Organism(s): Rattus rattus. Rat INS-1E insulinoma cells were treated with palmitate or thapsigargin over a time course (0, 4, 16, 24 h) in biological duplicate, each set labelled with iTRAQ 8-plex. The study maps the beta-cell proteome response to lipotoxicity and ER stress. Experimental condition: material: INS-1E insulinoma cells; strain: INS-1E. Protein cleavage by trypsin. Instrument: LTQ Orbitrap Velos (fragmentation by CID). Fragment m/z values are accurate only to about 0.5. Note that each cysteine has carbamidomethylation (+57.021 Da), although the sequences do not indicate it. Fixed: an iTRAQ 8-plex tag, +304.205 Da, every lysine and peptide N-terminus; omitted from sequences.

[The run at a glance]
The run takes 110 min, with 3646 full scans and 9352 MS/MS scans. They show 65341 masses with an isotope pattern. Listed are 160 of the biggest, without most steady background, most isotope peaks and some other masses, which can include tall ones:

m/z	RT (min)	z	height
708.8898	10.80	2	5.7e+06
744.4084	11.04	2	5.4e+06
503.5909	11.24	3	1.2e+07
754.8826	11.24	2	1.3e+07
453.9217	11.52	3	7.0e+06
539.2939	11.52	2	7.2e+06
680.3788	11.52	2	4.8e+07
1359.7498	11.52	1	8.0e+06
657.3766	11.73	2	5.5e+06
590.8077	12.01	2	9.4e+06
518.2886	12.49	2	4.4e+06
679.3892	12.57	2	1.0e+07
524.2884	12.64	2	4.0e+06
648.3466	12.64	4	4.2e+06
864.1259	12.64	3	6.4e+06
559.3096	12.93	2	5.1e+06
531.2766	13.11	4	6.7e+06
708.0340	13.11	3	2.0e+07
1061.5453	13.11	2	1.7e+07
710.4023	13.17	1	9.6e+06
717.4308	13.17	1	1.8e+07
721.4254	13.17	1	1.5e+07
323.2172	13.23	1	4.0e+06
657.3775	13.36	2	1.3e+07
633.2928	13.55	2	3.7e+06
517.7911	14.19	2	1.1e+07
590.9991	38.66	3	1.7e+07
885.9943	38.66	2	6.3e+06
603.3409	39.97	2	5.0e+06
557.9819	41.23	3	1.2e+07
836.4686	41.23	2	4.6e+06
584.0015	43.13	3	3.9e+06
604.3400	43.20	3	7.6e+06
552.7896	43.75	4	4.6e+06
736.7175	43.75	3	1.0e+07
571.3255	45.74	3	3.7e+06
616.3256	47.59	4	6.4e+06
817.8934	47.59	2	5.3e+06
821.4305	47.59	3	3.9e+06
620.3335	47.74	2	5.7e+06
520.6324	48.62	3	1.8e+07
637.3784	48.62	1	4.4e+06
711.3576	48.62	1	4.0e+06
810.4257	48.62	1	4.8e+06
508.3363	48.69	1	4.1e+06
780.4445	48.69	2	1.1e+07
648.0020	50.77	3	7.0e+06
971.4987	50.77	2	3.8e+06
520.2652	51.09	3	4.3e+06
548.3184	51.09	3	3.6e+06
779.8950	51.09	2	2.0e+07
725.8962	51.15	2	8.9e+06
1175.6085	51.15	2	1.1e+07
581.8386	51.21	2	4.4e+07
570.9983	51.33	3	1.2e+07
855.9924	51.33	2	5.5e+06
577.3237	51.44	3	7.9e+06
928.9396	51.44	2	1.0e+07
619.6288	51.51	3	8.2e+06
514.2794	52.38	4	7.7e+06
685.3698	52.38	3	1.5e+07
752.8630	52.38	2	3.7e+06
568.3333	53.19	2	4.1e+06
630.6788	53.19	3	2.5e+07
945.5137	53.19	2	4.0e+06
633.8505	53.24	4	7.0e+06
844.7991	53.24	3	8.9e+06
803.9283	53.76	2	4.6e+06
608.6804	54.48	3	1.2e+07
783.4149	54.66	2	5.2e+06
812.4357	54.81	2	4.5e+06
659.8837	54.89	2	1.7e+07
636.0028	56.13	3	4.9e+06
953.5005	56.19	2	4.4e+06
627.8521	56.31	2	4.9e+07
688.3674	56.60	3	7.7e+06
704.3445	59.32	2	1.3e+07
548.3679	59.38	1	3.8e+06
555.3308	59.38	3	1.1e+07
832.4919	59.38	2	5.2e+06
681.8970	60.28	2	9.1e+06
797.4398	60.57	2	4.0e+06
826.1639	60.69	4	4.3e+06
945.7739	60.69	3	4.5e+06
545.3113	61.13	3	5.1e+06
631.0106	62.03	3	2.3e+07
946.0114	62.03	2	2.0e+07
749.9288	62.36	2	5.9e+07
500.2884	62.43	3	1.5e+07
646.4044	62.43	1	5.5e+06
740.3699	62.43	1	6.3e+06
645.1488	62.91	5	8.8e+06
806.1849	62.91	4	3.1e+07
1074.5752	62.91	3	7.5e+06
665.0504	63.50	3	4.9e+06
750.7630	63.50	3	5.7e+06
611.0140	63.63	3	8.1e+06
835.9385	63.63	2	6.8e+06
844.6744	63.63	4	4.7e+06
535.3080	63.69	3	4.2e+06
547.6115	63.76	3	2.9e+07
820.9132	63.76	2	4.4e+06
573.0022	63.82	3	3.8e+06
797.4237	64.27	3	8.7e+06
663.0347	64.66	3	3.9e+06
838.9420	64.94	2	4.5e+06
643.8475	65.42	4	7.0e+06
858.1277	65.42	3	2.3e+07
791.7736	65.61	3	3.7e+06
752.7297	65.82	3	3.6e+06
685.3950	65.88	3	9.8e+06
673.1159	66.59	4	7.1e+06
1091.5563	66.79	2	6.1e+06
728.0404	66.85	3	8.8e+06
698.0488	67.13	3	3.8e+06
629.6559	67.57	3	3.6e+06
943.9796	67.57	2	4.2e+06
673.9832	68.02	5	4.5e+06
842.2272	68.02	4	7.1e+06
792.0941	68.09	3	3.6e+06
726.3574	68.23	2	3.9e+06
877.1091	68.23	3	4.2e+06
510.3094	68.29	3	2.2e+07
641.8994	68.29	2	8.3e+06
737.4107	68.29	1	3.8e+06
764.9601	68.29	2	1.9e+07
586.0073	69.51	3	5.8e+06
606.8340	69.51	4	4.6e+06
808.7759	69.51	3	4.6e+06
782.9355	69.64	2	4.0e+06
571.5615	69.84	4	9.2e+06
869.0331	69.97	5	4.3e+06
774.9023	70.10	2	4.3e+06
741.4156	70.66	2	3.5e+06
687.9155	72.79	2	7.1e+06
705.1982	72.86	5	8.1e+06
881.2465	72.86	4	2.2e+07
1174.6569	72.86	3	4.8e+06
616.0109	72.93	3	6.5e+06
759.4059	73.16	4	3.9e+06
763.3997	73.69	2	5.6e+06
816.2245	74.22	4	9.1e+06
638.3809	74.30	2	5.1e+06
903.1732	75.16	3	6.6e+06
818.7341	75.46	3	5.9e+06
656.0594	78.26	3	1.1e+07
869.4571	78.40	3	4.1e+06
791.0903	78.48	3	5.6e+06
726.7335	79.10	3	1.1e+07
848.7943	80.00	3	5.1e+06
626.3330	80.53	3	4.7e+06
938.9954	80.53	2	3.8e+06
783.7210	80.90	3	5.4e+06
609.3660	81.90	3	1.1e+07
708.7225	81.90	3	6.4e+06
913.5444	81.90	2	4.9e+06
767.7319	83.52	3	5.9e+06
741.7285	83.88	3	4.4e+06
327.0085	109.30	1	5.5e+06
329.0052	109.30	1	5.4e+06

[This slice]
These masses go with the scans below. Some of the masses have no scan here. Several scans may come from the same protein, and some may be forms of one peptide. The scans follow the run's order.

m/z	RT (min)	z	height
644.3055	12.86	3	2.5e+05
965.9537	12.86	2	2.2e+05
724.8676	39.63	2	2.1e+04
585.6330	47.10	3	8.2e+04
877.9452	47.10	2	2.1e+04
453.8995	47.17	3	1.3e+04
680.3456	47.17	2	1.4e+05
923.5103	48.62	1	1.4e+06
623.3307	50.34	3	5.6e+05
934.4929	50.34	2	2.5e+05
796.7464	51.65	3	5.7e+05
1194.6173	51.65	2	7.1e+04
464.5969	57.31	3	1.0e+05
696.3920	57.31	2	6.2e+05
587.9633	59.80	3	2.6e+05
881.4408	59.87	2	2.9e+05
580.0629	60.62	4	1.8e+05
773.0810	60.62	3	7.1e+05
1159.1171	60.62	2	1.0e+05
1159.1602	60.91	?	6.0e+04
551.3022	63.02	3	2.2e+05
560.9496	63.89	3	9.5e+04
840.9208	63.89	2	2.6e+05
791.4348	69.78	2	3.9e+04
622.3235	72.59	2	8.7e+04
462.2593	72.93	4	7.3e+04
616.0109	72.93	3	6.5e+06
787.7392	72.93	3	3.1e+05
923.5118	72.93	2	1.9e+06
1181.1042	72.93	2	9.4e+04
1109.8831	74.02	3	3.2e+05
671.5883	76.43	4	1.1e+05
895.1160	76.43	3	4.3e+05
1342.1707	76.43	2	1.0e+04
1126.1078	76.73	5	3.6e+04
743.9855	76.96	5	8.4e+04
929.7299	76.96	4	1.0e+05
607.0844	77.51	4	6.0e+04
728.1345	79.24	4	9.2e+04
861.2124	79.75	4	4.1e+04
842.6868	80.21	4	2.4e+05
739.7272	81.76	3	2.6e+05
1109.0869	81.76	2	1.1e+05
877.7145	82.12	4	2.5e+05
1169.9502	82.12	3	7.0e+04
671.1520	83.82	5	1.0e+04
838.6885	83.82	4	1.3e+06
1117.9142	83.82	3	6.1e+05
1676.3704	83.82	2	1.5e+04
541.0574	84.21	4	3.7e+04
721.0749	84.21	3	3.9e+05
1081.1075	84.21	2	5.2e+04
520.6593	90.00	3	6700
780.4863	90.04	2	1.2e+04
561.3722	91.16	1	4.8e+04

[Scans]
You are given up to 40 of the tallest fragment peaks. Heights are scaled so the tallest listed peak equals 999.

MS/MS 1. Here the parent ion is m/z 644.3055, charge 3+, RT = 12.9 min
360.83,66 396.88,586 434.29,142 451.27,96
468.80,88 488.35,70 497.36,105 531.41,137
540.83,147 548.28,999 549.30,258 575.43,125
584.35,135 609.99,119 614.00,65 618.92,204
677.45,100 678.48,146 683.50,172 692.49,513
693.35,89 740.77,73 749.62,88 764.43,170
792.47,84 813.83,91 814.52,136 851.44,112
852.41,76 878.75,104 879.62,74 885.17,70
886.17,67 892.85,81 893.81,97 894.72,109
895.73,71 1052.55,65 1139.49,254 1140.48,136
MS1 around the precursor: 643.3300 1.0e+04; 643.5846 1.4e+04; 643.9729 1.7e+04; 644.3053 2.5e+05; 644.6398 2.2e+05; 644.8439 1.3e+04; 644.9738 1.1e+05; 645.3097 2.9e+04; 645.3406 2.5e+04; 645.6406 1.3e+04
Putative peptide: ERSDSGGSSSEPFER (99%)
Source protein: Protein PRRC2A (Prrc2a, Q6MG48, Rattus norvegicus)
Fragment ions:
ion	m/z
y4	548.28
b4++	396.88
b11++	692.49
y4 isotope	549.30
y11	1139.49
b10-H2O++ or y12-H2O++	618.92
b11-H2O++	683.50
y6	764.43
b8++	540.83
b1	434.29
y11 isotope	1140.48
b13++	814.52
b9++	584.35
b9-H2O++	575.43
y7	851.44
b7++	497.36
b3 or y5	677.45
y3	451.27
y14++	749.62
b6++	468.80
b4	792.47
y7 isotope	852.41
b7-H2O++	488.35
y10	1052.55

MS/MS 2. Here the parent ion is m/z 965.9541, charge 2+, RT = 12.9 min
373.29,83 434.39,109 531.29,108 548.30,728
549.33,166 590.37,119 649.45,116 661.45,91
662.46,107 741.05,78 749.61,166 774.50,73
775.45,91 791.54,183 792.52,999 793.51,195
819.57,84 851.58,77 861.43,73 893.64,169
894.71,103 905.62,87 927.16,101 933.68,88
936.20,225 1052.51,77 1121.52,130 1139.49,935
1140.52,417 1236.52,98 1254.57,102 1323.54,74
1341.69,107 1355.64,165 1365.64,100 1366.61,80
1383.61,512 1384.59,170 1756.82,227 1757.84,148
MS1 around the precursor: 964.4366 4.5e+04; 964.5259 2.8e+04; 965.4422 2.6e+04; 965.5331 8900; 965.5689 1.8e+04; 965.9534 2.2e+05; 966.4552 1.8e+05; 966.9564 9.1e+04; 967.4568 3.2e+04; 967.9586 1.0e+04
Same neutral mass as scan 1, at another charge and at about the same time. The peaks in common include that scan's b1, b4, y4, y11 and y14++.
Putative peptide: ERSDSGGSSSEPFER (99%)
Source protein: Protein PRRC2A (Prrc2a, Q6MG48, Rattus norvegicus)
Fragment ions:
ion	m/z
b4	792.52
y11	1139.49
y4	548.30
b11	1383.61
y11 isotope	1140.52
b14	1756.82
b4 isotope	793.51
b11 isotope	1384.59
y14++	749.61
y4 isotope	549.33
a11	1355.64
b14 isotope	1757.84
y11-H2O	1121.52
b2	590.37
a3	649.45
b1	434.39
y4-NH3	531.29
y13-H2O++	662.46
y13	1341.69
y12 or b10	1254.57
b11-H2O	1365.64
y12-H2O or b10-H2O	1236.52
b4-NH3	775.45
y13-H2O	1323.54
b4-H2O	774.50
b5-H2O	861.43

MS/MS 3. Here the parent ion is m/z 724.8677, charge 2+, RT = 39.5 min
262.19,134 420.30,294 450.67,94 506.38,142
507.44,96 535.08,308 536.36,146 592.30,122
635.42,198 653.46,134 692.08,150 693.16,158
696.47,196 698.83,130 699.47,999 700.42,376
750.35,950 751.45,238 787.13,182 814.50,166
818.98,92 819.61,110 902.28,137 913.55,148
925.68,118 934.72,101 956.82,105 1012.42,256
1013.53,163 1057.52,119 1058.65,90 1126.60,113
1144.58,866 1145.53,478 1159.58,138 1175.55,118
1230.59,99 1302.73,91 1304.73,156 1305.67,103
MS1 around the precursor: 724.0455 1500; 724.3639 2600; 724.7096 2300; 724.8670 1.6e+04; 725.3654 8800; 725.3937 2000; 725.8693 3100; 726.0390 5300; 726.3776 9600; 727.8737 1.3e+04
Putative peptide: SNEDYVYVR (99%)
Source protein: Human immunodeficiency virus type I enhancer-binding protein 2 homolog (Hivep2, Q00900, Rattus norvegicus)
Fragment ions:
ion	m/z
y5	699.47
b4	750.35
y5 isotope	700.42
y3-NH3	420.30
b6	1012.42
b4 isotope	751.45
b3	635.42
y6	814.50
b6 isotope	1013.53
b5	913.55
y4	536.36
b2	506.38
y8	1057.52
b7	1175.55
y8 isotope	1058.65

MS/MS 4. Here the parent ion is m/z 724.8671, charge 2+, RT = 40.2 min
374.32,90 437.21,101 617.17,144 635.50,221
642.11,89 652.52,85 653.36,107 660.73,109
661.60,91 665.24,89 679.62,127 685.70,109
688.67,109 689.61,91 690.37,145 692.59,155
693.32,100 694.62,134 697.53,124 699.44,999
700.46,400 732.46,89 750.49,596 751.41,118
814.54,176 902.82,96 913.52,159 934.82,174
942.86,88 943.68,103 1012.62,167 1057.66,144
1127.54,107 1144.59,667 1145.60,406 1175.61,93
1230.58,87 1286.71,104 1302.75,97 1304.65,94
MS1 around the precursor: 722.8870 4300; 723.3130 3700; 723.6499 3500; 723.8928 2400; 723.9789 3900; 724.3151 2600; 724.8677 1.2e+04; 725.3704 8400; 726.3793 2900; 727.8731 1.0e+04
The same precursor as scan 3. Shared peaks include scan 3's b3, b4, b5, b6, b7, y5, y6 and y8.
Putative peptide: SNEDYVYVR (99%)
Source protein: Human immunodeficiency virus type I enhancer-binding protein 2 homolog (Hivep2, Q00900, Rattus norvegicus)
Fragment ions:
ion	m/z
y5	699.44
b4	750.49
y5 isotope	700.46
b3	635.50
y6	814.54
b6	1012.62
b5	913.52
y8	1057.66
b4 isotope	751.41
y7	943.68
b7	1175.61
b4-H2O	732.46

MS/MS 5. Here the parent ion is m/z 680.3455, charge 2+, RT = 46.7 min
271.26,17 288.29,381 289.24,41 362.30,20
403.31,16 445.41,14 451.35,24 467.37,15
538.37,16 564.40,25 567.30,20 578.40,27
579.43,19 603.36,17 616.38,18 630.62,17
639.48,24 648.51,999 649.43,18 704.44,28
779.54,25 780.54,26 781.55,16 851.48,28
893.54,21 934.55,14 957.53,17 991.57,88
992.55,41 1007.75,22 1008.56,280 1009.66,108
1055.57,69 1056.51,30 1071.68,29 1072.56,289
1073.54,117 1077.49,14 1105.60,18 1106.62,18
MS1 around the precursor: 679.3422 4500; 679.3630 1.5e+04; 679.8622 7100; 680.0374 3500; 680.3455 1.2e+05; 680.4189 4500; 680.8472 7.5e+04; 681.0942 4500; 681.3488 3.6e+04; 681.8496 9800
Putative peptide: GM(ox)FTAEDLR (99%)
Source protein: V-type proton ATPase subunit F (Atp6v1f, P50408, Rattus norvegicus)
Fragment ions:
ion	m/z
y2	288.29
b7	1072.56
b7 isotope	1073.54
b7-NH3	1055.57
b7-NH3 isotope	1056.51
y7	851.48
y6	704.44
b1	362.30
b6	957.53
y3	403.31

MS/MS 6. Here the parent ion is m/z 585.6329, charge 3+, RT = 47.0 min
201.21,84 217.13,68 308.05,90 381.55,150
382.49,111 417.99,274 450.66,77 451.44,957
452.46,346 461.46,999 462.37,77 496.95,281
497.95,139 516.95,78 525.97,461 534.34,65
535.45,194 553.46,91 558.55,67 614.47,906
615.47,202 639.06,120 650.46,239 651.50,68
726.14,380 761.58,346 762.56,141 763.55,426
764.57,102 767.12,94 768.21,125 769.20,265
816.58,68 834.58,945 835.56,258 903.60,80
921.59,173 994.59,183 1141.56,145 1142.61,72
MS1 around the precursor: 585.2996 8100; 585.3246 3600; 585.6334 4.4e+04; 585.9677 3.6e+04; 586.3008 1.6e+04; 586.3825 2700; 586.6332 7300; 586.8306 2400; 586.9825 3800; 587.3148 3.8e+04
Putative peptide: TEDLACM(ox)YK (99%)
Source protein: Cullin-3 (Cul3, B5DF89, Rattus norvegicus)
Fragment ions:
ion	m/z
y4++	461.46
y1	451.44
b5	834.58
y2	614.47
b4	763.55
y1 isotope	452.46
y3	761.58
y5++	496.95
b5++	417.99
b5 isotope	835.56
b3	650.46
y2 isotope	615.47
b2	535.45
b6	994.59
y4	921.59
y3++	381.55
b7	1141.56
y3 isotope	762.56
b4 isotope	764.57
y6++	553.46
y2++	308.05
b7 isotope	1142.61
b3 isotope	651.50
b5-H2O	816.58

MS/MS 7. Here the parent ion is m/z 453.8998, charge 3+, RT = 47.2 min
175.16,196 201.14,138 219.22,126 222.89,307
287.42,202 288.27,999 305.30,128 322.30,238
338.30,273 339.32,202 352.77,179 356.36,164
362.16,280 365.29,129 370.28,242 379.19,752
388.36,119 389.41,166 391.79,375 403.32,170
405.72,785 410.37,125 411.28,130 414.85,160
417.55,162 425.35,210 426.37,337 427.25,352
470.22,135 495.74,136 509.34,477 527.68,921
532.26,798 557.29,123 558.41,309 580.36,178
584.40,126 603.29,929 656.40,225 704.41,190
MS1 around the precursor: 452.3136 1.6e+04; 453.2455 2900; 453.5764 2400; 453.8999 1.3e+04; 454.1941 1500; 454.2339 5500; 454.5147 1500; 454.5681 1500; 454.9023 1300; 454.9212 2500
The same neutral mass as scan 5, in a different charge state. Recurring here: that scan's y2, y3 and y6.
Putative peptide: GM(ox)FTAEDLR (99%)
Source protein: V-type proton ATPase subunit F (Atp6v1f, P50408, Rattus norvegicus)
Fragment ions:
ion	m/z
y2	288.27
y5	603.29
y4	532.26
b5-H2O++	405.72
b4++	379.19
b2	509.34
y7++	426.37
b4-H2O++	370.28
b3	656.40
y1	175.16
y6	704.41
y6++	352.77
y3	403.32
b5++	414.85
b8-H2O++	584.40

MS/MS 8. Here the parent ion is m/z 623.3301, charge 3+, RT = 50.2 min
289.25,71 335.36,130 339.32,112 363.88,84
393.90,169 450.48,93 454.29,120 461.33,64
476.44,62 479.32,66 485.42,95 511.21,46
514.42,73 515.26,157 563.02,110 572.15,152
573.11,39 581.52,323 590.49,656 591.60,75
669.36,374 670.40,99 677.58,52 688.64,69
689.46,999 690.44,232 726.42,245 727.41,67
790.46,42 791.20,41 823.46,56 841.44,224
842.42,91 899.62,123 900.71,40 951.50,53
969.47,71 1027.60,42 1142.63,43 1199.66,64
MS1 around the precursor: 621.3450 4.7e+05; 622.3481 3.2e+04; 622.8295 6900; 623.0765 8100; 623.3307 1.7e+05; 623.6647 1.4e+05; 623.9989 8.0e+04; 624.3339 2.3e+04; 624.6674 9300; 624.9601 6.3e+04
Putative peptide: SSPLPLQDGPGPEGGR (99%)
Source protein: Coronin-7 (Coro7, O35828, Rattus norvegicus)
Fragment ions:
ion	m/z
b4	689.46
y12++	590.49
y7	669.36
y12-H2O++	581.52
y8	726.42
b4 isotope	690.44
y9	841.44
b5++	393.90
y5	515.26
b8++	572.15
y7++	335.36
b6	899.62
b8-H2O++	563.02
y7 isotope	670.40
y10++	485.42
b6++	450.48
y9 isotope	842.42
y8++	363.88
y10	969.47
y3	289.25
y8 isotope	727.41
b2	479.32
b2-H2O	461.33
b9	1199.66
y10-H2O++	476.44
y9-H2O	823.46
y10-H2O	951.50
b11++	677.58
b8	1142.63
b7	1027.60
b13++	790.46
b6 isotope	900.71

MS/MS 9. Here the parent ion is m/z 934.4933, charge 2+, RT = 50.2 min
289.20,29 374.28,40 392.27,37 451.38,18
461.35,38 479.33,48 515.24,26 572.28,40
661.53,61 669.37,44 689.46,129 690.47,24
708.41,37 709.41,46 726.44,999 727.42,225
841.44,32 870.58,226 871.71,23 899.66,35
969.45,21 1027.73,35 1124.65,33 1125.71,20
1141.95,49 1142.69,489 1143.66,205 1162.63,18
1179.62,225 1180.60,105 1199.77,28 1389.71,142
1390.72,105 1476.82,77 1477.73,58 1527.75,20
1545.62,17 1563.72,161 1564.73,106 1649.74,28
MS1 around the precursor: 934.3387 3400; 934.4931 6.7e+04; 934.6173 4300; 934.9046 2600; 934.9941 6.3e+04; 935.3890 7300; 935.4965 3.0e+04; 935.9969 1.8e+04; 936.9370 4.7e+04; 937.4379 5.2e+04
The same neutral mass as scan 8, at another charge and at about the same time. Recurring here: that scan's b8, b9, y3, y5, y7, y8, y9 and y10.
Putative peptide: SSPLPLQDGPGPEGGR (99%)
Source protein: Coronin-7 (Coro7, O35828, Rattus norvegicus)
Fragment ions:
ion	m/z
y8	726.44
b8	1142.69
y8 isotope	727.42
y12	1179.62
b8 isotope	1143.66
y14	1389.71
b4	689.46
y12 isotope	1180.60
y14 isotope	1390.72
y15	1476.82
a4	661.53
y15 isotope	1477.73
b2	479.33
y8-NH3	709.41
y7	669.37
y6	572.28
b2-H2O	461.35
b1	392.27
y8-H2O	708.41
b6	899.66
b7	1027.73
b8-H2O	1124.65
y9	841.44
y3	289.20
b9	1199.77
y5	515.24
b4 isotope	690.47
y10	969.45
y12-NH3	1162.63
a2	451.38

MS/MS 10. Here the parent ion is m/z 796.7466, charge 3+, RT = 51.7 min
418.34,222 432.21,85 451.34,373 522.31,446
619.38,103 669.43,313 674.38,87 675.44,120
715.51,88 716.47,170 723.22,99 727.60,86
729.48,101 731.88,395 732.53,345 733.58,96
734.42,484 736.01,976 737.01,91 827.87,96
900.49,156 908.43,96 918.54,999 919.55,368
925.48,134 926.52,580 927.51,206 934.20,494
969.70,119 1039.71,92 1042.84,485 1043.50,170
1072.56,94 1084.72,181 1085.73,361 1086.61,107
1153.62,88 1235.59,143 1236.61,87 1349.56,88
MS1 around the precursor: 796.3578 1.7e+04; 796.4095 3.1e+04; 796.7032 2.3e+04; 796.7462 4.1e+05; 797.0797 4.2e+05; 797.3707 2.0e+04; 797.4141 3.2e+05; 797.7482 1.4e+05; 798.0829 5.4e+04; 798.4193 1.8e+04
Putative peptide: ISNDPSPGYNIEQM(ox)AK (99%)
Source protein: tRNA N6-adenosine threonylcarbamoyltransferase (Osgep, Q9WVS2, Rattus norvegicus)
Fragment ions:
ion	m/z
b6	918.54
y10++	736.01
y5	926.52
b14++	934.20
b4	734.42
y2	522.31
b11++	731.88
y1	451.34
b6 isotope	919.55
y3	669.43
b1	418.34
y5 isotope	927.51
b4-H2O	716.47
b6-H2O	900.49
b9	1235.59
b10++	675.44
b15++	969.70
b3	619.38
y12++	827.87
y5-H2O	908.43
b8	1072.56
y6	1039.71
b10	1349.56
y7	1153.62
b9 isotope	1236.61

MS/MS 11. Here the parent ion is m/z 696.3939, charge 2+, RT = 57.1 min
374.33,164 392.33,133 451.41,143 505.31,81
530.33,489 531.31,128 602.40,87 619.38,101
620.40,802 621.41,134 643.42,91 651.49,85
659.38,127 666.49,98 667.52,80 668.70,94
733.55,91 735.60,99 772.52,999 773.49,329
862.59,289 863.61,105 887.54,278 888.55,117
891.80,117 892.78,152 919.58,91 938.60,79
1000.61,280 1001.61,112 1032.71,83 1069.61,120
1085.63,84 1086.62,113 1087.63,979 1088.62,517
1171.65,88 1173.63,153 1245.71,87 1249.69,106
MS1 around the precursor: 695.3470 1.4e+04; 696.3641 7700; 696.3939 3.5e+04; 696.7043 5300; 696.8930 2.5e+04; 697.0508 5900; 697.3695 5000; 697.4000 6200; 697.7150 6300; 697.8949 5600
Putative peptide: SLDLEGLQGR (99%)
Source protein: Integrator complex assembly factor BRAT1 (Brat1, D3ZSM9, Rattus norvegicus)
Fragment ions:
ion	m/z
y7	772.52
b3	620.40
y5	530.33
y7 isotope	773.49
b5	862.59
y9	1000.61
y8	887.54
b3 isotope	621.41
b1	392.33
y5 isotope	531.31
y6	659.38
y8 isotope	888.55
y9 isotope	1001.61
b5 isotope	863.61
b6	919.58
b4	733.55
b3-H2O	602.40
b7	1032.71
b2	505.31

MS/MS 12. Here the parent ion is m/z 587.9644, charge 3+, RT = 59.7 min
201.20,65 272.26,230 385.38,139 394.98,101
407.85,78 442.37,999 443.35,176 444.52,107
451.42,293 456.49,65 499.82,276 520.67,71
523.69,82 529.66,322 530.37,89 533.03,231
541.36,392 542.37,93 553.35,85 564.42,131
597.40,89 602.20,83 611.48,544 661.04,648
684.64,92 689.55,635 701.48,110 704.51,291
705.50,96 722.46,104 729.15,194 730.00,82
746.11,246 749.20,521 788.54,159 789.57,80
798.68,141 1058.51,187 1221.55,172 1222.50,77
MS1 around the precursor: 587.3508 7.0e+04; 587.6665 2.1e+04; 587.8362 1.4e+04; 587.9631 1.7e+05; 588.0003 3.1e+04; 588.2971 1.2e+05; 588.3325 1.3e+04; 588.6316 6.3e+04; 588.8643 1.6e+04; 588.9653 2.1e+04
Putative peptide: TFNM(ox)DEYVGLPR (99%)
Source protein: Glucosamine-6-phosphate isomerase (Gnpda1, A0A8I6AB87, Rattus norvegicus)
Fragment ions:
ion	m/z
y4	442.37
b8++	661.04
b9++	689.55
b7++	611.48
y5	541.36
b6++	529.66
y6	704.51
b10++	746.11
y2	272.26
b6	1058.51
y4 isotope	443.35
b7	1221.55
y3	385.38
y6 isotope	705.50
y5 isotope	542.37
b2	553.35
b4++	407.85
b7 isotope	1222.50
b6-H2O++	520.67

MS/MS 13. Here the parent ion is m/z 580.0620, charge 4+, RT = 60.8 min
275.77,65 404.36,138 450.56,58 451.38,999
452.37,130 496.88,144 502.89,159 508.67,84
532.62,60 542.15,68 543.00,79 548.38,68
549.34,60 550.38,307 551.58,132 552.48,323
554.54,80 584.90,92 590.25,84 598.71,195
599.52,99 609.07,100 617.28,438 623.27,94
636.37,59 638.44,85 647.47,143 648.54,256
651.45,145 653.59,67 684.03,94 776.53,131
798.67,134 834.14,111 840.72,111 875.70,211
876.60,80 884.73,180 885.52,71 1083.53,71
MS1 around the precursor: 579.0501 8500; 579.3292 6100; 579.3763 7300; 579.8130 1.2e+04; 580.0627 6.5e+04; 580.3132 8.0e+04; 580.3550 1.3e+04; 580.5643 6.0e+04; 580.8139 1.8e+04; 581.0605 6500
Putative peptide: VSGVECM(ox)IVANDATVK (99%)
Source protein: Methylcrotonoyl-CoA carboxylase beta chain, mitochondrial (Mccc2, Q5XIT9, Rattus norvegicus)
Fragment ions:
ion	m/z
y1	451.38
y8-H2O++	552.48
y2	550.38
b9++	648.54
b14-H2O++	875.70
b8++	598.71
b14++	884.73
y3	651.45
b4	647.47
b1	404.36
b12++	798.67
b5	776.53
y1 isotope	452.37
b13++	834.14
y9-H2O++	609.07
b10++	684.03
b7	1083.53
b3	548.38
y2++	275.77

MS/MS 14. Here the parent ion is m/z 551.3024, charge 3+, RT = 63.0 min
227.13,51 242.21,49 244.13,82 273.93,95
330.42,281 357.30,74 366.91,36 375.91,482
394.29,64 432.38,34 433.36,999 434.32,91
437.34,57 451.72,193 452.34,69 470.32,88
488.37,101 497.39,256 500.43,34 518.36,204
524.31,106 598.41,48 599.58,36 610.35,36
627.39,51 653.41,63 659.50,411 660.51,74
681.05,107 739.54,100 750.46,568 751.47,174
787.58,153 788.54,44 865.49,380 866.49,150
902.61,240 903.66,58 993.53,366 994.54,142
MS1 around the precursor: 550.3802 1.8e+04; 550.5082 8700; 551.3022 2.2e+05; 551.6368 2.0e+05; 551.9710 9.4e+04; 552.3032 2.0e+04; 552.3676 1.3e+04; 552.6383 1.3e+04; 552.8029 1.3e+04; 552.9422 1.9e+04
Putative peptide: QLLQDPESYVR (99%)
Source protein: Integrator complex assembly factor BRAT1 (Brat1, D3ZSM9, Rattus norvegicus)
Fragment ions:
ion	m/z
b1 or y7++	433.36
y6	750.46
y6++	375.91
b3	659.50
y7	865.49
y8	993.53
b3++	330.42
y8++	497.39
b5	902.61
a2	518.36
b5++	451.72
y6 isotope	751.47
b4	787.58
y7 isotope	866.49
y8 isotope	994.54
b9-H2O++	681.05
y4	524.31
y8-H2O++	488.37
b10++	739.54
b2++	273.93
b3 isotope	660.51
b4++	394.29
y5	653.41
b5 isotope	903.66
y3	437.34
b4 isotope	788.54
y10++	610.35
y6-H2O++	366.91
b6++	500.43

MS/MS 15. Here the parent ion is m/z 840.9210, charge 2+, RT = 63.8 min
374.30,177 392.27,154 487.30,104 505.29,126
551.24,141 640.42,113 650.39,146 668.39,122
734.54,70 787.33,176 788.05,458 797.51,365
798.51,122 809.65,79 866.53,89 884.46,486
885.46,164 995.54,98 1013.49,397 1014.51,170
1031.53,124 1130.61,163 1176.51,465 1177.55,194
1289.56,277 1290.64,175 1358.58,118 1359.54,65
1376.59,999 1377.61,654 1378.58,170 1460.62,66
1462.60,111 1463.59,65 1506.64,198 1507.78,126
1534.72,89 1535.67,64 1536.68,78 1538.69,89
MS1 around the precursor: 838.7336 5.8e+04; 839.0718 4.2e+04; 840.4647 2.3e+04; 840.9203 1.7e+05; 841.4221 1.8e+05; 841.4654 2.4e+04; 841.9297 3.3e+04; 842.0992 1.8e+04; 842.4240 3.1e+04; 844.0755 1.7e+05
Putative peptide: SLYESFVSSSDR (99%)
Source protein: Negative elongation factor E (Nelfe, A0A8J8XR86, Rattus norvegicus)
Fragment ions:
ion	m/z
y8 or b5	884.46
y10	1176.51
y9	1013.49
b4 or y7	797.51
y11	1289.56
b11	1506.64
y10 isotope	1177.55
y11 isotope	1290.64
y9 isotope	1014.51
b7	1130.61
b1	392.27
b3-H2O or y6	650.39
y5	551.24
b2	505.29
b11 isotope	1507.78
b6	1031.53
b3	668.39
a3	640.42
b2-H2O	487.30
y9-H2O	995.54
b5-H2O	866.53

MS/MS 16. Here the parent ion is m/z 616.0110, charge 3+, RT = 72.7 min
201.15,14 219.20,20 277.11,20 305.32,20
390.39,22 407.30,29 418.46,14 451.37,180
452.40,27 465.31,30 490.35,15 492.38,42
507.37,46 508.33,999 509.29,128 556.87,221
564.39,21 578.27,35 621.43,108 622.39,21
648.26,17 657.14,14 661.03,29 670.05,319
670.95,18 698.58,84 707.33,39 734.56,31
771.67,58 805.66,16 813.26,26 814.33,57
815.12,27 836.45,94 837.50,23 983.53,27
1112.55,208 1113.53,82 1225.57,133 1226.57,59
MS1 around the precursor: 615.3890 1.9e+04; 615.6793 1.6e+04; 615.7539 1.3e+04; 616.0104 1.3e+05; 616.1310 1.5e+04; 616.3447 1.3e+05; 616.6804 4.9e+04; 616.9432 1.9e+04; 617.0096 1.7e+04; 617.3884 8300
Putative peptide: CLEEFELLGK (99%)
Source protein: Eukaryotic translation initiation factor 3 subunit C (Eif3c, B5DFC8, Rattus norvegicus)
Fragment ions:
ion	m/z
y2	508.33
b8++	670.05
b6++	556.87
b6	1112.55
y1	451.37
b7	1225.57
y2 isotope	509.29
y3	621.43
b4	836.45
b9++	698.58
b6 isotope	1113.53
b7 isotope	1226.57
b5++	492.38
b3	707.33
b2	578.27
y4	734.56
b1	465.31
b8-H2O++	661.03
y1 isotope	452.40
b5	983.53
b4 isotope	837.50
y3 isotope	622.39
y2-H2O	490.35

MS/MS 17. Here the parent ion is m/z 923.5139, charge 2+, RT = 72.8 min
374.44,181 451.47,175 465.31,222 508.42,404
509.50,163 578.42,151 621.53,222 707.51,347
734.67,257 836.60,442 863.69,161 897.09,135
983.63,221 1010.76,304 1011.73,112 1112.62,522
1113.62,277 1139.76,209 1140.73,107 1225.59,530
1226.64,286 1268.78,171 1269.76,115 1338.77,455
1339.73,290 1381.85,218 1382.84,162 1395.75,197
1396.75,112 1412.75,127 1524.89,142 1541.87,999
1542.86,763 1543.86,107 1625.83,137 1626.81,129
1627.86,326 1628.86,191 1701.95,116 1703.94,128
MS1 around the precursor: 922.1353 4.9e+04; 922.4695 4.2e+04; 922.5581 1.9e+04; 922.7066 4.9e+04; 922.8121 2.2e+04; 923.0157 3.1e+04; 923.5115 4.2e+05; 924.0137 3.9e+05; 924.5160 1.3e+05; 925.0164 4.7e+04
Same neutral mass as scan 16, in a different charge state and at about the same time. Shared peaks include that scan's b4, b5, b6, b7, y1, y2, y3 and y4.
Putative peptide: CLEEFELLGK (99%)
Source protein: Eukaryotic translation initiation factor 3 subunit C (Eif3c, B5DFC8, Rattus norvegicus)
Fragment ions:
ion	m/z
b7	1225.59
b6	1112.62
b8	1338.77
b4	836.60
y2	508.42
b3	707.51
y6	1010.76
b8 isotope	1339.73
b7 isotope	1226.64
b6 isotope	1113.62
y4	734.67
b1	465.31
y3	621.53
b5	983.63
y9	1381.85
y7	1139.76
b9	1395.75
y1	451.47
y8	1268.78
y2 isotope	509.50
y9 isotope	1382.84
y5	863.69
b2	578.42
y8 isotope	1269.76
y6 isotope	1011.73
b9 isotope	1396.75
y7 isotope	1140.73

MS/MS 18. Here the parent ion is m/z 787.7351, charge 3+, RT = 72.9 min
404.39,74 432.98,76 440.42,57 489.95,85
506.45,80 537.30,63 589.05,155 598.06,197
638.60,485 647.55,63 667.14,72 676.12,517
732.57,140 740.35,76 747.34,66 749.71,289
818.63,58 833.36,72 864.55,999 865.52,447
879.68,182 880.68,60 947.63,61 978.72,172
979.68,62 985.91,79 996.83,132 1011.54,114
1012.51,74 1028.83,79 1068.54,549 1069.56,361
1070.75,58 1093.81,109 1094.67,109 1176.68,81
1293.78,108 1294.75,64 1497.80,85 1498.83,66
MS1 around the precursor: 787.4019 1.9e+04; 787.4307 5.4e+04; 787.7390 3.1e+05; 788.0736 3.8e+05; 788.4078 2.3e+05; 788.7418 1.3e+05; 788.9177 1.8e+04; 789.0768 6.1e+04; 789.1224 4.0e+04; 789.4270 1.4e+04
Putative peptide: VTQVFVDTVGM(ox)PETYQAR (99%)
Source protein: Ribonuclease H2 subunit A (Rnaseh2a, Q5U209, Rattus norvegicus)
Fragment ions:
ion	m/z
y7	864.55
y9	1068.54
b10++	676.12
b9-H2O++ or y5	638.60
y7 isotope	865.52
y9 isotope	1069.56
b11++	749.71
b8++	598.06
b5	879.68
b6	978.72
b4	732.57
y8	1011.54
b7	1093.81
b9	1293.78
b11	1497.80
b6++	489.95
b8-H2O	1176.68
y8++	506.45
y7++	432.98
y8 isotope	1012.51
b1	404.39
b10-H2O++	667.14
b11 isotope	1498.83
b9 isotope	1294.75
y4	537.30
b9++	647.55
b5 isotope	880.68
b5++	440.42

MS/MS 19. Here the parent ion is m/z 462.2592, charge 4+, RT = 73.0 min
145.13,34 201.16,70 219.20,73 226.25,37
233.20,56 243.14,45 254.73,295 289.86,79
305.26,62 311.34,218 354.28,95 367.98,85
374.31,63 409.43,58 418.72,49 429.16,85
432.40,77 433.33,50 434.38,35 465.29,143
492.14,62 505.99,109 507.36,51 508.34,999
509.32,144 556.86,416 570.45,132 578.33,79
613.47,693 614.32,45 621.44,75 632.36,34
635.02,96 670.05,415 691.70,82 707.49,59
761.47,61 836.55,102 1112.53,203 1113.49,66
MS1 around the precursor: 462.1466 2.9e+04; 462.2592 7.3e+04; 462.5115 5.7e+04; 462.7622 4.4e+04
Same neutral mass as scan 16, at another charge and at about the same time. Shared peaks include that scan's b2, b3, b4, b6, b6++, b8++, y2 and y3.
Putative peptide: CLEEFELLGK (99%)
Source protein: Eukaryotic translation initiation factor 3 subunit C (Eif3c, B5DFC8, Rattus norvegicus)
Fragment ions:
ion	m/z
y2	508.34
b7++	613.47
b6++	556.86
b8++	670.05
y2++	254.73
y3++	311.34
b6	1112.53
y2 isotope	509.32
b1	465.29
y7++	570.45
y6++	505.99
b4	836.55
y8++	635.02
b3++	354.28
y4++	367.98
y9++	691.70
b2	578.33
y5++	432.40
y3	621.44
b6 isotope	1113.49
b3	707.49
b4++	418.72
y1++	226.25

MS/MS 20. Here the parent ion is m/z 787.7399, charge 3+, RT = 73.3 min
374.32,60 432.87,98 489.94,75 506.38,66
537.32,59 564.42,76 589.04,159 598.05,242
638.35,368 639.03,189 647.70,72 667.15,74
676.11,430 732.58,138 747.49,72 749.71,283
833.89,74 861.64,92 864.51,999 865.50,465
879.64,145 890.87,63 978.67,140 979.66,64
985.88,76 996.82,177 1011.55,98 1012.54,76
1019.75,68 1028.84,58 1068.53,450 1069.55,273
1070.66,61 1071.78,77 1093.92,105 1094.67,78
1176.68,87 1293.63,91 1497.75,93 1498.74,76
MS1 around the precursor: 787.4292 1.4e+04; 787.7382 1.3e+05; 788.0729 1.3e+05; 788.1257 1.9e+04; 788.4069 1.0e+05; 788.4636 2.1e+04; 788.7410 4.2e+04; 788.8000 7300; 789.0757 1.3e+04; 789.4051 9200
Same precursor as scan 18 and at about the same time. Shared peaks include that scan's b11, b11++, y4, y7, y7++, y8, y8++ and y9.
Putative peptide: VTQVFVDTVGM(ox)PETYQAR (99%)
Source protein: Ribonuclease H2 subunit A (Rnaseh2a, Q5U209, Rattus norvegicus)
Fragment ions:
ion	m/z
y7	864.51
y7 isotope	865.50
y9	1068.53
b10++	676.11
y5	638.35
b11++	749.71
y9 isotope	1069.55
b8++	598.05
b5	879.64
b6	978.67
b4	732.58
y7++	432.87
y8	1011.55
b11	1497.75
b5-H2O	861.64
b8-H2O	1176.68
b11 isotope	1498.74
y8 isotope	1012.54
b6++	489.94
b10-H2O++	667.15
b9++	647.70
y8++	506.38
y3	374.32
y4	537.32

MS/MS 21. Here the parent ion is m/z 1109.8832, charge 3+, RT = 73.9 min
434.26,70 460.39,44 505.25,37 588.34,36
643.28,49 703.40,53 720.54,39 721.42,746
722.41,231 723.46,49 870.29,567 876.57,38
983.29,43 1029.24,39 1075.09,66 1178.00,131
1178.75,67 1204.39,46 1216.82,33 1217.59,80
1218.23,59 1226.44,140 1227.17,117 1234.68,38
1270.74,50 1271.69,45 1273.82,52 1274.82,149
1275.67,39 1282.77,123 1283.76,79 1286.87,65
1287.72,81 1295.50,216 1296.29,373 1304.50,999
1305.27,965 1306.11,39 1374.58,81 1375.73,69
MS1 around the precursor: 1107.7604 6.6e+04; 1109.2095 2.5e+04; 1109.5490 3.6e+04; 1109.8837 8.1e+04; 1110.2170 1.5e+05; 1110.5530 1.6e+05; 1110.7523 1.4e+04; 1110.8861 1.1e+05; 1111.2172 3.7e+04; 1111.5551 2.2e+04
Putative peptide: EATDPRPYEAENAIESW(diox)RTSVETALR (30%)
Source protein: F-actin-capping protein subunit alpha-2 (Capza2, Q3T1K5, Rattus norvegicus), if the peptide is right
Fragment ions:
ion	m/z
y22++	1304.50
b4	721.42
b4 isotope	722.41
y22-H2O++ or y22-NH3++	1295.50
b18++	1226.44
y20++	1178.00
b1	434.26
b4-H2O	703.40
y4	460.39
y17++	983.29
b8	1234.68
y8	876.57
b2	505.25
b3-H2O	588.34

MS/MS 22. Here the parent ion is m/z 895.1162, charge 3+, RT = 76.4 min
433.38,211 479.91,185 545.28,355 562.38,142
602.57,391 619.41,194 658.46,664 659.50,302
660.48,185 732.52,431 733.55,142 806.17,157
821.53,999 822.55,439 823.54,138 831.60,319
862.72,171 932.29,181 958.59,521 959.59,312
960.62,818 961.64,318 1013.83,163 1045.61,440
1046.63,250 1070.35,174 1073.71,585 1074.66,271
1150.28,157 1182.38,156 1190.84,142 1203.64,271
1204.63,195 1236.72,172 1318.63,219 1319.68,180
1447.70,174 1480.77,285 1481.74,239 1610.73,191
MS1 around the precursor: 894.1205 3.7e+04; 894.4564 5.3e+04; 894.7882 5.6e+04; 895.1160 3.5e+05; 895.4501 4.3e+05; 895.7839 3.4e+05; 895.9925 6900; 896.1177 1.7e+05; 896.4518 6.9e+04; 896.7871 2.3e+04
Putative peptide: QEGIVEIYEDGTSHYLCLPR (99%)
Source protein: Myosin light chain kinase, smooth muscle (Mylk, D3ZFU9, Rattus norvegicus)
Fragment ions:
ion	m/z
y6	821.53
b6	960.62
y5	658.46
b7	1073.71
y7	958.59
y8	1045.61
y6 isotope	822.55
b4	732.52
y10++	602.57
y4	545.28
b5	831.60
b6 isotope	961.64
y7 isotope	959.59
y5 isotope	659.50
b10	1480.77
b7 isotope	1074.66
y10	1203.64
y8 isotope	1046.63
b10 isotope	1481.74
y11	1318.63
b1	433.38
y10 isotope	1204.63
b3	619.41
y13	1610.73
y7++	479.91
b14++	932.29
y11 isotope	1319.68
b16++	1070.35
y12	1447.70
b8	1236.72
y14++	862.72
b15++	1013.83
b17++	1150.28
y13++	806.17
b4 isotope	733.55
b2	562.38

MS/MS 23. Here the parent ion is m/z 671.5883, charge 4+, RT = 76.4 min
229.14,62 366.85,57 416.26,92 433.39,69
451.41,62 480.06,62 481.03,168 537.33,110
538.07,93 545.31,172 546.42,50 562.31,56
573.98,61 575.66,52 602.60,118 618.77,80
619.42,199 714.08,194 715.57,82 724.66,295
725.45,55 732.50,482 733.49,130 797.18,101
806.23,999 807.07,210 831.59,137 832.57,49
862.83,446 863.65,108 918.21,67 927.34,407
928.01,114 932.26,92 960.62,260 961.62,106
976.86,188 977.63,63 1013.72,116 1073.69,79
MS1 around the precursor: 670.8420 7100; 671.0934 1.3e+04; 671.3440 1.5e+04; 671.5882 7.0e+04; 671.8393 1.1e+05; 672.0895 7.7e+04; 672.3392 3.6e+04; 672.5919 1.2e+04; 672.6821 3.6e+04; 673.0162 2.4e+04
The same neutral mass as scan 22, at another charge and at about the same time. Shared peaks include that scan's b7, b14++, b15++, y4, y7++, y10++, y13++ and y14++.
Putative peptide: QEGIVEIYEDGTSHYLCLPR (99%)
Source protein: Myosin light chain kinase, smooth muscle (Mylk, D3ZFU9, Rattus norvegicus)
Fragment ions:
ion	m/z
y13++	806.23
b4	732.50
y14++	862.83
y15++	927.34
y12++	724.66
b6	960.62
b3	619.42
y16++	976.86
y4	545.31
b6++	481.03
b5	831.59
b4 isotope	733.49
y10++	602.60
b15++	1013.72
b6 isotope	961.62
b14++	932.26
y12-H2O++ or b4-NH3	715.57
b7	1073.69
b1	433.39
y15-H2O++	918.21
y7++	480.06
y9++	573.98
b4++	366.85
b2	562.31
y14+++	575.66
y4 isotope	546.42
b5 isotope	832.57

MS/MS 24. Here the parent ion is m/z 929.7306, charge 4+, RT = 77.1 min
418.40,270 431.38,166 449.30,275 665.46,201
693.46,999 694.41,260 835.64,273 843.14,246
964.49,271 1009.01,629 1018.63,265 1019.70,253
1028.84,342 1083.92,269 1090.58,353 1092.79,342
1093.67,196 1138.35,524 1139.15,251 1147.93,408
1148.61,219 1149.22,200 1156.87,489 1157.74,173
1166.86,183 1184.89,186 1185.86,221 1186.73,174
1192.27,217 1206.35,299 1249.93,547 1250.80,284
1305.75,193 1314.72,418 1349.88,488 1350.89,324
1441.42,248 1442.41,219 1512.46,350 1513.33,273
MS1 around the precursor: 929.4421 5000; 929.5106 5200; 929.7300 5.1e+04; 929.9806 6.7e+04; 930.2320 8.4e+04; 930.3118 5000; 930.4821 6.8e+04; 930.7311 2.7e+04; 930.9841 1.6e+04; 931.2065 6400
Putative peptide: GSPFPEVAESVQQELESYRAQEDEVKR (90%)
Source protein: Sec1 family domain-containing protein 1 (Scfd1, Q62991, Rattus norvegicus)
Fragment ions:
ion	m/z
b4	693.46
y18++	1249.93
y16++	1156.87
y20++	1349.88
y23++	1512.46
y14++	1028.84
y15++	1092.79
y17++	1206.35
b2	449.30
y4	835.64
y13++	964.49
y4++	418.40
b7	1018.63
b4 isotope	694.41
b23++	1441.42
y11++	843.14
a4	665.46
b10	1305.75
b2-H2O	431.38

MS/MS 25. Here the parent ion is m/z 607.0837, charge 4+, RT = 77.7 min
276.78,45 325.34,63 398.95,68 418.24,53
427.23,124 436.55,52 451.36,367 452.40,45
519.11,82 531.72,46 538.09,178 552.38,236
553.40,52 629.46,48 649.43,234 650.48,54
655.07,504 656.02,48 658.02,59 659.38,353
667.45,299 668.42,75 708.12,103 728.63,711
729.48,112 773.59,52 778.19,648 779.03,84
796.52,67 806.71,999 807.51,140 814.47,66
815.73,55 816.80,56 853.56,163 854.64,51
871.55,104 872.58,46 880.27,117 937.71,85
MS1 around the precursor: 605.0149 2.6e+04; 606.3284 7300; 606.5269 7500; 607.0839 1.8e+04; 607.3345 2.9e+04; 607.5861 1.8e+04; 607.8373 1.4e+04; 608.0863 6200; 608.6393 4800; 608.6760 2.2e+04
Putative peptide: LRFEDTLEFVGFDTK (99%)
Source protein: Cullin-4B (Cul4b, A6JMK5, Rattus norvegicus)
Fragment ions:
ion	m/z
b11++	806.71
b9++	728.63
b10++	778.19
b8++	655.07
y1	451.36
y3	667.45
y2	552.38
y3-H2O	649.43
b12++	880.27
y5	871.55
b13++	937.71
y3 isotope	668.42
y4-H2O	796.52
y4	814.47
b1	418.24
y2 isotope	553.40
y5 isotope	872.58
y2++	276.78
y1 isotope	452.40

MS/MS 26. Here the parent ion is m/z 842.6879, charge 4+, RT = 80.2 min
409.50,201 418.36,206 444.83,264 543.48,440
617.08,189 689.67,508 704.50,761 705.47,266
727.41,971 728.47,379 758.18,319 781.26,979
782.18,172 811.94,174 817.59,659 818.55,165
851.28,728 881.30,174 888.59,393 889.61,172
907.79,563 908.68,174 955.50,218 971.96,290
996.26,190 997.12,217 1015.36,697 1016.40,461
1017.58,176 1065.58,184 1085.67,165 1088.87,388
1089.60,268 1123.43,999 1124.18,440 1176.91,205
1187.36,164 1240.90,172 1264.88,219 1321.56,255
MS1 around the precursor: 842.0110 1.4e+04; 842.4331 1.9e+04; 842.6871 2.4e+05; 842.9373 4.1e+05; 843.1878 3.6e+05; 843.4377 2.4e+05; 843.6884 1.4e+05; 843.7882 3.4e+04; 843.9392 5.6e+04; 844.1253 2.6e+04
Putative peptide: no confident match

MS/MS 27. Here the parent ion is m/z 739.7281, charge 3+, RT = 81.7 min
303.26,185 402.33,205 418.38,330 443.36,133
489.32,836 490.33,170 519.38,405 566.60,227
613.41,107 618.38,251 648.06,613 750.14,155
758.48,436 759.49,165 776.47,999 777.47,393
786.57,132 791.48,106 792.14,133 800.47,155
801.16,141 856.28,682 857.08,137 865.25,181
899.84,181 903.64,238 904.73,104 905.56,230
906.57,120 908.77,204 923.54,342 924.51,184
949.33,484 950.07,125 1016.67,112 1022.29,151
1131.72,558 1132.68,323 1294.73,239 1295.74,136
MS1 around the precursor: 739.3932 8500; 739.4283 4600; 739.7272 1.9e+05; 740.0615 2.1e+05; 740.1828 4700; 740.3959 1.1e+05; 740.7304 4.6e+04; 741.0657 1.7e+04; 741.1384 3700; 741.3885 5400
Putative peptide: LTPTSVLDYFGTESVQR (99%)
Source protein: Replication factor C subunit 1 (Rfc1, A6JDF1, Rattus norvegicus)
Fragment ions:
ion	m/z
y7	776.47
y4	489.32
b13-H2O++	856.28
b9++	648.06
b8	1131.72
b15-H2O++	949.33
y7-H2O	758.48
b2	519.38
y7 isotope	777.47
y8	923.54
b1	418.38
b8 isotope	1132.68
y5	618.38
b9	1294.73
b6	903.64
y8-H2O	905.56
b8++	566.60
y3	402.33
b14++	908.77
y2	303.26
y8 isotope	924.51
b13++	865.25
y4 isotope	490.33
y7-H2O isotope	759.49
b12++	800.47
b11++	750.14
b16++	1022.29
b9 isotope	1295.74
b5-H2O	786.57
y8-H2O isotope	906.57
b7	1016.67
b12-H2O++	791.48
b6 isotope	904.73

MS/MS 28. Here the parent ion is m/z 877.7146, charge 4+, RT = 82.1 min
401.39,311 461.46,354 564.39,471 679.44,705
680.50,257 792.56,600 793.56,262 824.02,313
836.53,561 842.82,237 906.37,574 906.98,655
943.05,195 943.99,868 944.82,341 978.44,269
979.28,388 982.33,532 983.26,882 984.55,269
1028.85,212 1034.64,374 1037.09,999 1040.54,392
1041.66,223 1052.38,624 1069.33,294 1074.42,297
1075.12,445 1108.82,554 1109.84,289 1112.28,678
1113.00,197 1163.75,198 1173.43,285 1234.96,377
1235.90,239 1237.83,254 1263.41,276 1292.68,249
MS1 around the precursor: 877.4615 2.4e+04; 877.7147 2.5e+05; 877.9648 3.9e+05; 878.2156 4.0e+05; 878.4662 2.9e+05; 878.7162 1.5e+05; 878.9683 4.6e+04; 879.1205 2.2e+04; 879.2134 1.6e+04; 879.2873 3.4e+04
Putative peptide: GVSCQFGPDVTKAFLEENQLDYIIR (99%)
Source protein: Serine/threonine-protein phosphatase 5 (Ppp5c, P53042, Rattus norvegicus)
Fragment ions:
ion	m/z
y5	679.44
b14++	1052.38
y6	792.56
b5	836.53
b15++	1108.82
y4	564.39
b7	1040.54
y18++	1234.96
y8	1034.64
b2	461.46
y3	401.39
b16++	1173.43
y19++	1263.41
b13++	978.44
y6 isotope	793.56
y5 isotope	680.50
b17++	1237.83
y10	1292.68
y19+++	842.82
b7 isotope	1041.66
y14++	1028.85
y9	1163.75
b12++	943.05

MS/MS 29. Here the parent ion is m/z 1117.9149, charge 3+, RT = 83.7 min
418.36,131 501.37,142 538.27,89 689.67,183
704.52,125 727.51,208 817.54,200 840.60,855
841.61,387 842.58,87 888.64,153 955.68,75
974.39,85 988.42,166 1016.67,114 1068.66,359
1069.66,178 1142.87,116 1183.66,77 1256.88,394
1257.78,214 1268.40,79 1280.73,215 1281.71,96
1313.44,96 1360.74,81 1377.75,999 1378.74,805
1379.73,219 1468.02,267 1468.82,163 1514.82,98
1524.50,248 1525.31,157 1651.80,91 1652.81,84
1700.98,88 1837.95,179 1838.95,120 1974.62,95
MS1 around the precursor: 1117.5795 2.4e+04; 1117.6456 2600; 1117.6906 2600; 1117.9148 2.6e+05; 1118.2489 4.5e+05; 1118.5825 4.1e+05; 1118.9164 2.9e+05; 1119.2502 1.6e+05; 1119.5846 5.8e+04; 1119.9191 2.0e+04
Putative peptide: LGGTALAQCFSQLGEHPPDLDLPENLVR (99%)
Source protein: Phosphoribosylformylglycinamidine synthase (Pfas, D4AB17, Rattus norvegicus)
Fragment ions:
ion	m/z
y12	1377.75
y7	840.60
y12 isotope	1378.74
b21++	1256.88
y7 isotope	841.61
y9	1068.66
y27++	1468.02
y11	1280.73
y6	727.51
b6	817.54
y12++	689.67
b15	1837.95
y9 isotope	1069.66
b16++	988.42
b7	888.64
y4	501.37
b1	418.36
b5	704.52
b15 isotope	1838.95
b19++	1142.87
b8	1016.67
y13	1514.82
y11 isotope	1281.71
b22++	1313.44
b13	1651.80
y15	1700.98
b13 isotope	1652.81
y22++	1268.40
y10	1183.66
y8	955.68

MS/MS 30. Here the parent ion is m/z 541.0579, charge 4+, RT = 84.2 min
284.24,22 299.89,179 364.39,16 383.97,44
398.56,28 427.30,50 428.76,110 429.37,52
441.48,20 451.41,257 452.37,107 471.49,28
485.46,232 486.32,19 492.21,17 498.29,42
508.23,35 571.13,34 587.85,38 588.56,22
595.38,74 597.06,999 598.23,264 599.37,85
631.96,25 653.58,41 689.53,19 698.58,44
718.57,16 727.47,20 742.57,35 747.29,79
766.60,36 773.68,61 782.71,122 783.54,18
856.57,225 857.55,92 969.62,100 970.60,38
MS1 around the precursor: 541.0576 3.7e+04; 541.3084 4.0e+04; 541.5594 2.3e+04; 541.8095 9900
Putative peptide: FFQELPTLDPAFK (99%)
Source protein: Pyridoxal-dependent decarboxylase domain-containing protein 1 (Pdxdc1, A0A1W2Q6L1, Rattus norvegicus)
Fragment ions:
ion	m/z
y8++	597.06
y1	451.41
b5++	485.46
b4	856.57
y2++	299.89
b11++	782.71
b4++	428.76
b5	969.62
b4 isotope	857.55
b9++	698.58
y4++	383.97
y9++	653.58
b5 isotope	970.60
y4	766.60
b8-H2O++	631.96
b3	727.47

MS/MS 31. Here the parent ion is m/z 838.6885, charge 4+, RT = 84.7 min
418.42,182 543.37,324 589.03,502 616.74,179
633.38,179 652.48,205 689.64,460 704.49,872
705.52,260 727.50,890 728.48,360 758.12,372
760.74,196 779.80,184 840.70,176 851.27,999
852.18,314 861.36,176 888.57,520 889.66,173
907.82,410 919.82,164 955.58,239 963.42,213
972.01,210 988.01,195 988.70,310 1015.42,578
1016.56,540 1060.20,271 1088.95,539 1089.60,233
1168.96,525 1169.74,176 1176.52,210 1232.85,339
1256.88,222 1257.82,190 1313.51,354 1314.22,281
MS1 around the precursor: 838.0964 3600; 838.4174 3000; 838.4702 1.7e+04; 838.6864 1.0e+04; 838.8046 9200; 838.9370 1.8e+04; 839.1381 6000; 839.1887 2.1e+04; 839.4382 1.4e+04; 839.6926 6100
Same neutral mass as scan 29, in a different charge state. Recurring here: scan 29's b5, b7, b16++, b21++, b22++, y6, y8 and y12++.
Putative peptide: LGGTALAQCFSQLGEHPPDLDLPENLVR (99%)
Source protein: Phosphoribosylformylglycinamidine synthase (Pfas, D4AB17, Rattus norvegicus)
Fragment ions:
ion	m/z
y15++	851.27
y6	727.50
b5	704.49
y18++	1015.42
y19++	1088.95
y20++	1168.96
b7	888.57
b9++	589.03
y12++	689.64
y16++	907.82
y13++	758.12
y6 isotope	728.48
b22++	1313.51
y21++	1232.85
b5 isotope	705.52
y8	955.58
b21++	1256.88
b16++	988.01
y20+++	779.80
b1	418.42
b4	633.38
b7 isotope	889.66
b15++	919.82

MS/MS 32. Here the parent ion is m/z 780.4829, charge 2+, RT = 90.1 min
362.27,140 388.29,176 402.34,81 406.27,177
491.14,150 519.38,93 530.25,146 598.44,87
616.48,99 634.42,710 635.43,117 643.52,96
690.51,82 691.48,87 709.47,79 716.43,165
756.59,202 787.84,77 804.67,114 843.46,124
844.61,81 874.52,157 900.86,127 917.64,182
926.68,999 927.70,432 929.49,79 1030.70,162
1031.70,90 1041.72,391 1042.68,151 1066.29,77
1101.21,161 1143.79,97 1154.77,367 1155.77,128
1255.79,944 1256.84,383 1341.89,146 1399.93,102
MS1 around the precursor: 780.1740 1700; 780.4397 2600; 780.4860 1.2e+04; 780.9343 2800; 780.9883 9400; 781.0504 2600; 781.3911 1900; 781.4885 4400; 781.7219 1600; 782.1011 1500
Putative peptide: TIDGILLLIER (99%)
Source protein: Cullin-4B (Cul4b, A6JMK5, Rattus norvegicus)
Fragment ions:
ion	m/z
y8	926.68
b3	634.42
y8 isotope	927.70
y9	1041.72
y10	1154.77
y6	756.59
b6	917.64
b1	406.27
b7	1030.70
y9 isotope	1042.68
y4	530.25
y10 isotope	1155.77
b3 isotope	635.43
b5	804.67
b3-H2O	616.48
b8	1143.79
y5	643.52
b2	519.38
b7 isotope	1031.70
b4	691.48

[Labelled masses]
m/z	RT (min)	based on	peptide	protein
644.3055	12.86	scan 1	ERSDSGGSSSEPFER	Prrc2a
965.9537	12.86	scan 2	ERSDSGGSSSEPFER	Prrc2a
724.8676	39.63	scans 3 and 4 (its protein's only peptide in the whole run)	SNEDYVYVR	Hivep2 (rests on one peptide)
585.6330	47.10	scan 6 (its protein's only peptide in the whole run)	TEDLACM(ox)YK	Cul3 (rests on one peptide)
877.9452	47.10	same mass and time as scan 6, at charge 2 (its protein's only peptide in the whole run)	TEDLACM(ox)YK	Cul3 (rests on one peptide)
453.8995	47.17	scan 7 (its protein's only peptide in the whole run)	GM(ox)FTAEDLR	Atp6v1f (rests on one peptide)
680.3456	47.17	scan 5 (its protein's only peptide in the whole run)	GM(ox)FTAEDLR	Atp6v1f (rests on one peptide)
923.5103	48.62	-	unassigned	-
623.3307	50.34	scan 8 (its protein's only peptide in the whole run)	SSPLPLQDGPGPEGGR	Coro7 (rests on one peptide)
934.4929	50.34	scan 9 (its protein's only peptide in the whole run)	SSPLPLQDGPGPEGGR	Coro7 (rests on one peptide)
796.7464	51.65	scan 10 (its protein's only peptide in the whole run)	ISNDPSPGYNIEQM(ox)AK	Osgep (rests on one peptide)
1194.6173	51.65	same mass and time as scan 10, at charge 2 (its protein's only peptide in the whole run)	ISNDPSPGYNIEQM(ox)AK	Osgep (rests on one peptide)
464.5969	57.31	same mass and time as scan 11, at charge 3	SLDLEGLQGR	Brat1
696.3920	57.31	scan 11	SLDLEGLQGR	Brat1
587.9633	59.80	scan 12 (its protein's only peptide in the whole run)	TFNM(ox)DEYVGLPR	Gnpda1 (rests on one peptide)
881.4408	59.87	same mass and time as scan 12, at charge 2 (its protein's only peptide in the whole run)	TFNM(ox)DEYVGLPR	Gnpda1 (rests on one peptide)
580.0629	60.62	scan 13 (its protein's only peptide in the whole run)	VSGVECM(ox)IVANDATVK	Mccc2 (rests on one peptide)
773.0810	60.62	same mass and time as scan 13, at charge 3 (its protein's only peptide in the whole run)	VSGVECM(ox)IVANDATVK	Mccc2 (rests on one peptide)
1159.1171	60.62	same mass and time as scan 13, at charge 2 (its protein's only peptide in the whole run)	VSGVECM(ox)IVANDATVK	Mccc2 (rests on one peptide)
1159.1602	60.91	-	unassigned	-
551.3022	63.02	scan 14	QLLQDPESYVR	Brat1
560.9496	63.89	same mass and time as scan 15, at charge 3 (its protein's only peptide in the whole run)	SLYESFVSSSDR	Nelfe (rests on one peptide)
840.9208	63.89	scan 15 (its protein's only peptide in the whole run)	SLYESFVSSSDR	Nelfe (rests on one peptide)
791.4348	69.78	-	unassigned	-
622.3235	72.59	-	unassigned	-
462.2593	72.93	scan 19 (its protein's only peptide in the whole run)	CLEEFELLGK	Eif3c (rests on one peptide)
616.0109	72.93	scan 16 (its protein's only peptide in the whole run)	CLEEFELLGK	Eif3c (rests on one peptide)
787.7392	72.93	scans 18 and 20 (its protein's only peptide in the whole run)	VTQVFVDTVGM(ox)PETYQAR	Rnaseh2a (rests on one peptide)
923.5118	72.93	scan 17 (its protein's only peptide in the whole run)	CLEEFELLGK	Eif3c (rests on one peptide)
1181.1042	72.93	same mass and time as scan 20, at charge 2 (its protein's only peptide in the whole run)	VTQVFVDTVGM(ox)PETYQAR	Rnaseh2a (rests on one peptide)
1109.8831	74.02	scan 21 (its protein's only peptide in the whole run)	EATDPRPYEAENAIESW(diox)RTSVETALR (only a guess)	Capza2, if the peptide is right (rests on one peptide)
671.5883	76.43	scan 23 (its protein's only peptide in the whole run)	QEGIVEIYEDGTSHYLCLPR	Mylk (rests on one peptide)
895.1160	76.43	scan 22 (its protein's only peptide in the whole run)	QEGIVEIYEDGTSHYLCLPR	Mylk (rests on one peptide)
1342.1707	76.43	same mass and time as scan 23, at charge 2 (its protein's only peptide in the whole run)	QEGIVEIYEDGTSHYLCLPR	Mylk (rests on one peptide)
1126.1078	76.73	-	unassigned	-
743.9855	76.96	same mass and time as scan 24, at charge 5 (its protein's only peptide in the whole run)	GSPFPEVAESVQQELESYRAQEDEVKR	Scfd1 (rests on one peptide)
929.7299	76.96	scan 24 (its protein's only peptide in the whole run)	GSPFPEVAESVQQELESYRAQEDEVKR	Scfd1 (rests on one peptide)
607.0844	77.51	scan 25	LRFEDTLEFVGFDTK	Cul4b
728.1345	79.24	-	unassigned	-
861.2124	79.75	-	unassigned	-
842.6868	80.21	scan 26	unassigned	-
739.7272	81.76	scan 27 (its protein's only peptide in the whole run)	LTPTSVLDYFGTESVQR	Rfc1 (rests on one peptide)
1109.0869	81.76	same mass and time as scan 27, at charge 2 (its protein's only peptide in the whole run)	LTPTSVLDYFGTESVQR	Rfc1 (rests on one peptide)
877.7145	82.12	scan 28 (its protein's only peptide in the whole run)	GVSCQFGPDVTKAFLEENQLDYIIR	Ppp5c (rests on one peptide)
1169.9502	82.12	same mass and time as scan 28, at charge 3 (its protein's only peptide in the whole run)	GVSCQFGPDVTKAFLEENQLDYIIR	Ppp5c (rests on one peptide)
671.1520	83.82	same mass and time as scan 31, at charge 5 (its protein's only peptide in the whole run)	LGGTALAQCFSQLGEHPPDLDLPENLVR	Pfas (rests on one peptide)
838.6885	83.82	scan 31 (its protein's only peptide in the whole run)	LGGTALAQCFSQLGEHPPDLDLPENLVR	Pfas (rests on one peptide)
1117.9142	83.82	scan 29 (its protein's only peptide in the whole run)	LGGTALAQCFSQLGEHPPDLDLPENLVR	Pfas (rests on one peptide)
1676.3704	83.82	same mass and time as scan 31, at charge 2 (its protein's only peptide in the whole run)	LGGTALAQCFSQLGEHPPDLDLPENLVR	Pfas (rests on one peptide)
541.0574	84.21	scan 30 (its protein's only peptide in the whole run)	FFQELPTLDPAFK	Pdxdc1 (rests on one peptide)
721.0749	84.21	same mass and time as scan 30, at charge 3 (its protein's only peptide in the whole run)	FFQELPTLDPAFK	Pdxdc1 (rests on one peptide)
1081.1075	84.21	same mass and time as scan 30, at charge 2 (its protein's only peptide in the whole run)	FFQELPTLDPAFK	Pdxdc1 (rests on one peptide)
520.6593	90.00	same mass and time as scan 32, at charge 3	TIDGILLLIER	Cul4b
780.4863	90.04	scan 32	TIDGILLLIER	Cul4b
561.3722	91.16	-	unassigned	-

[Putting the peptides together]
- Scans 11 and 14: 2 peptides of Integrator complex assembly factor BRAT1 (Brat1, D3ZSM9, Rattus norvegicus). These scans cover residues 552-562 and 773-782 of its 816 residues.
- Scans 25 and 32: 2 peptides of Cullin-4B (Cul4b, A6JMK5, Rattus norvegicus). These scans cover residues 175-189 and 404-414 of its 971 residues.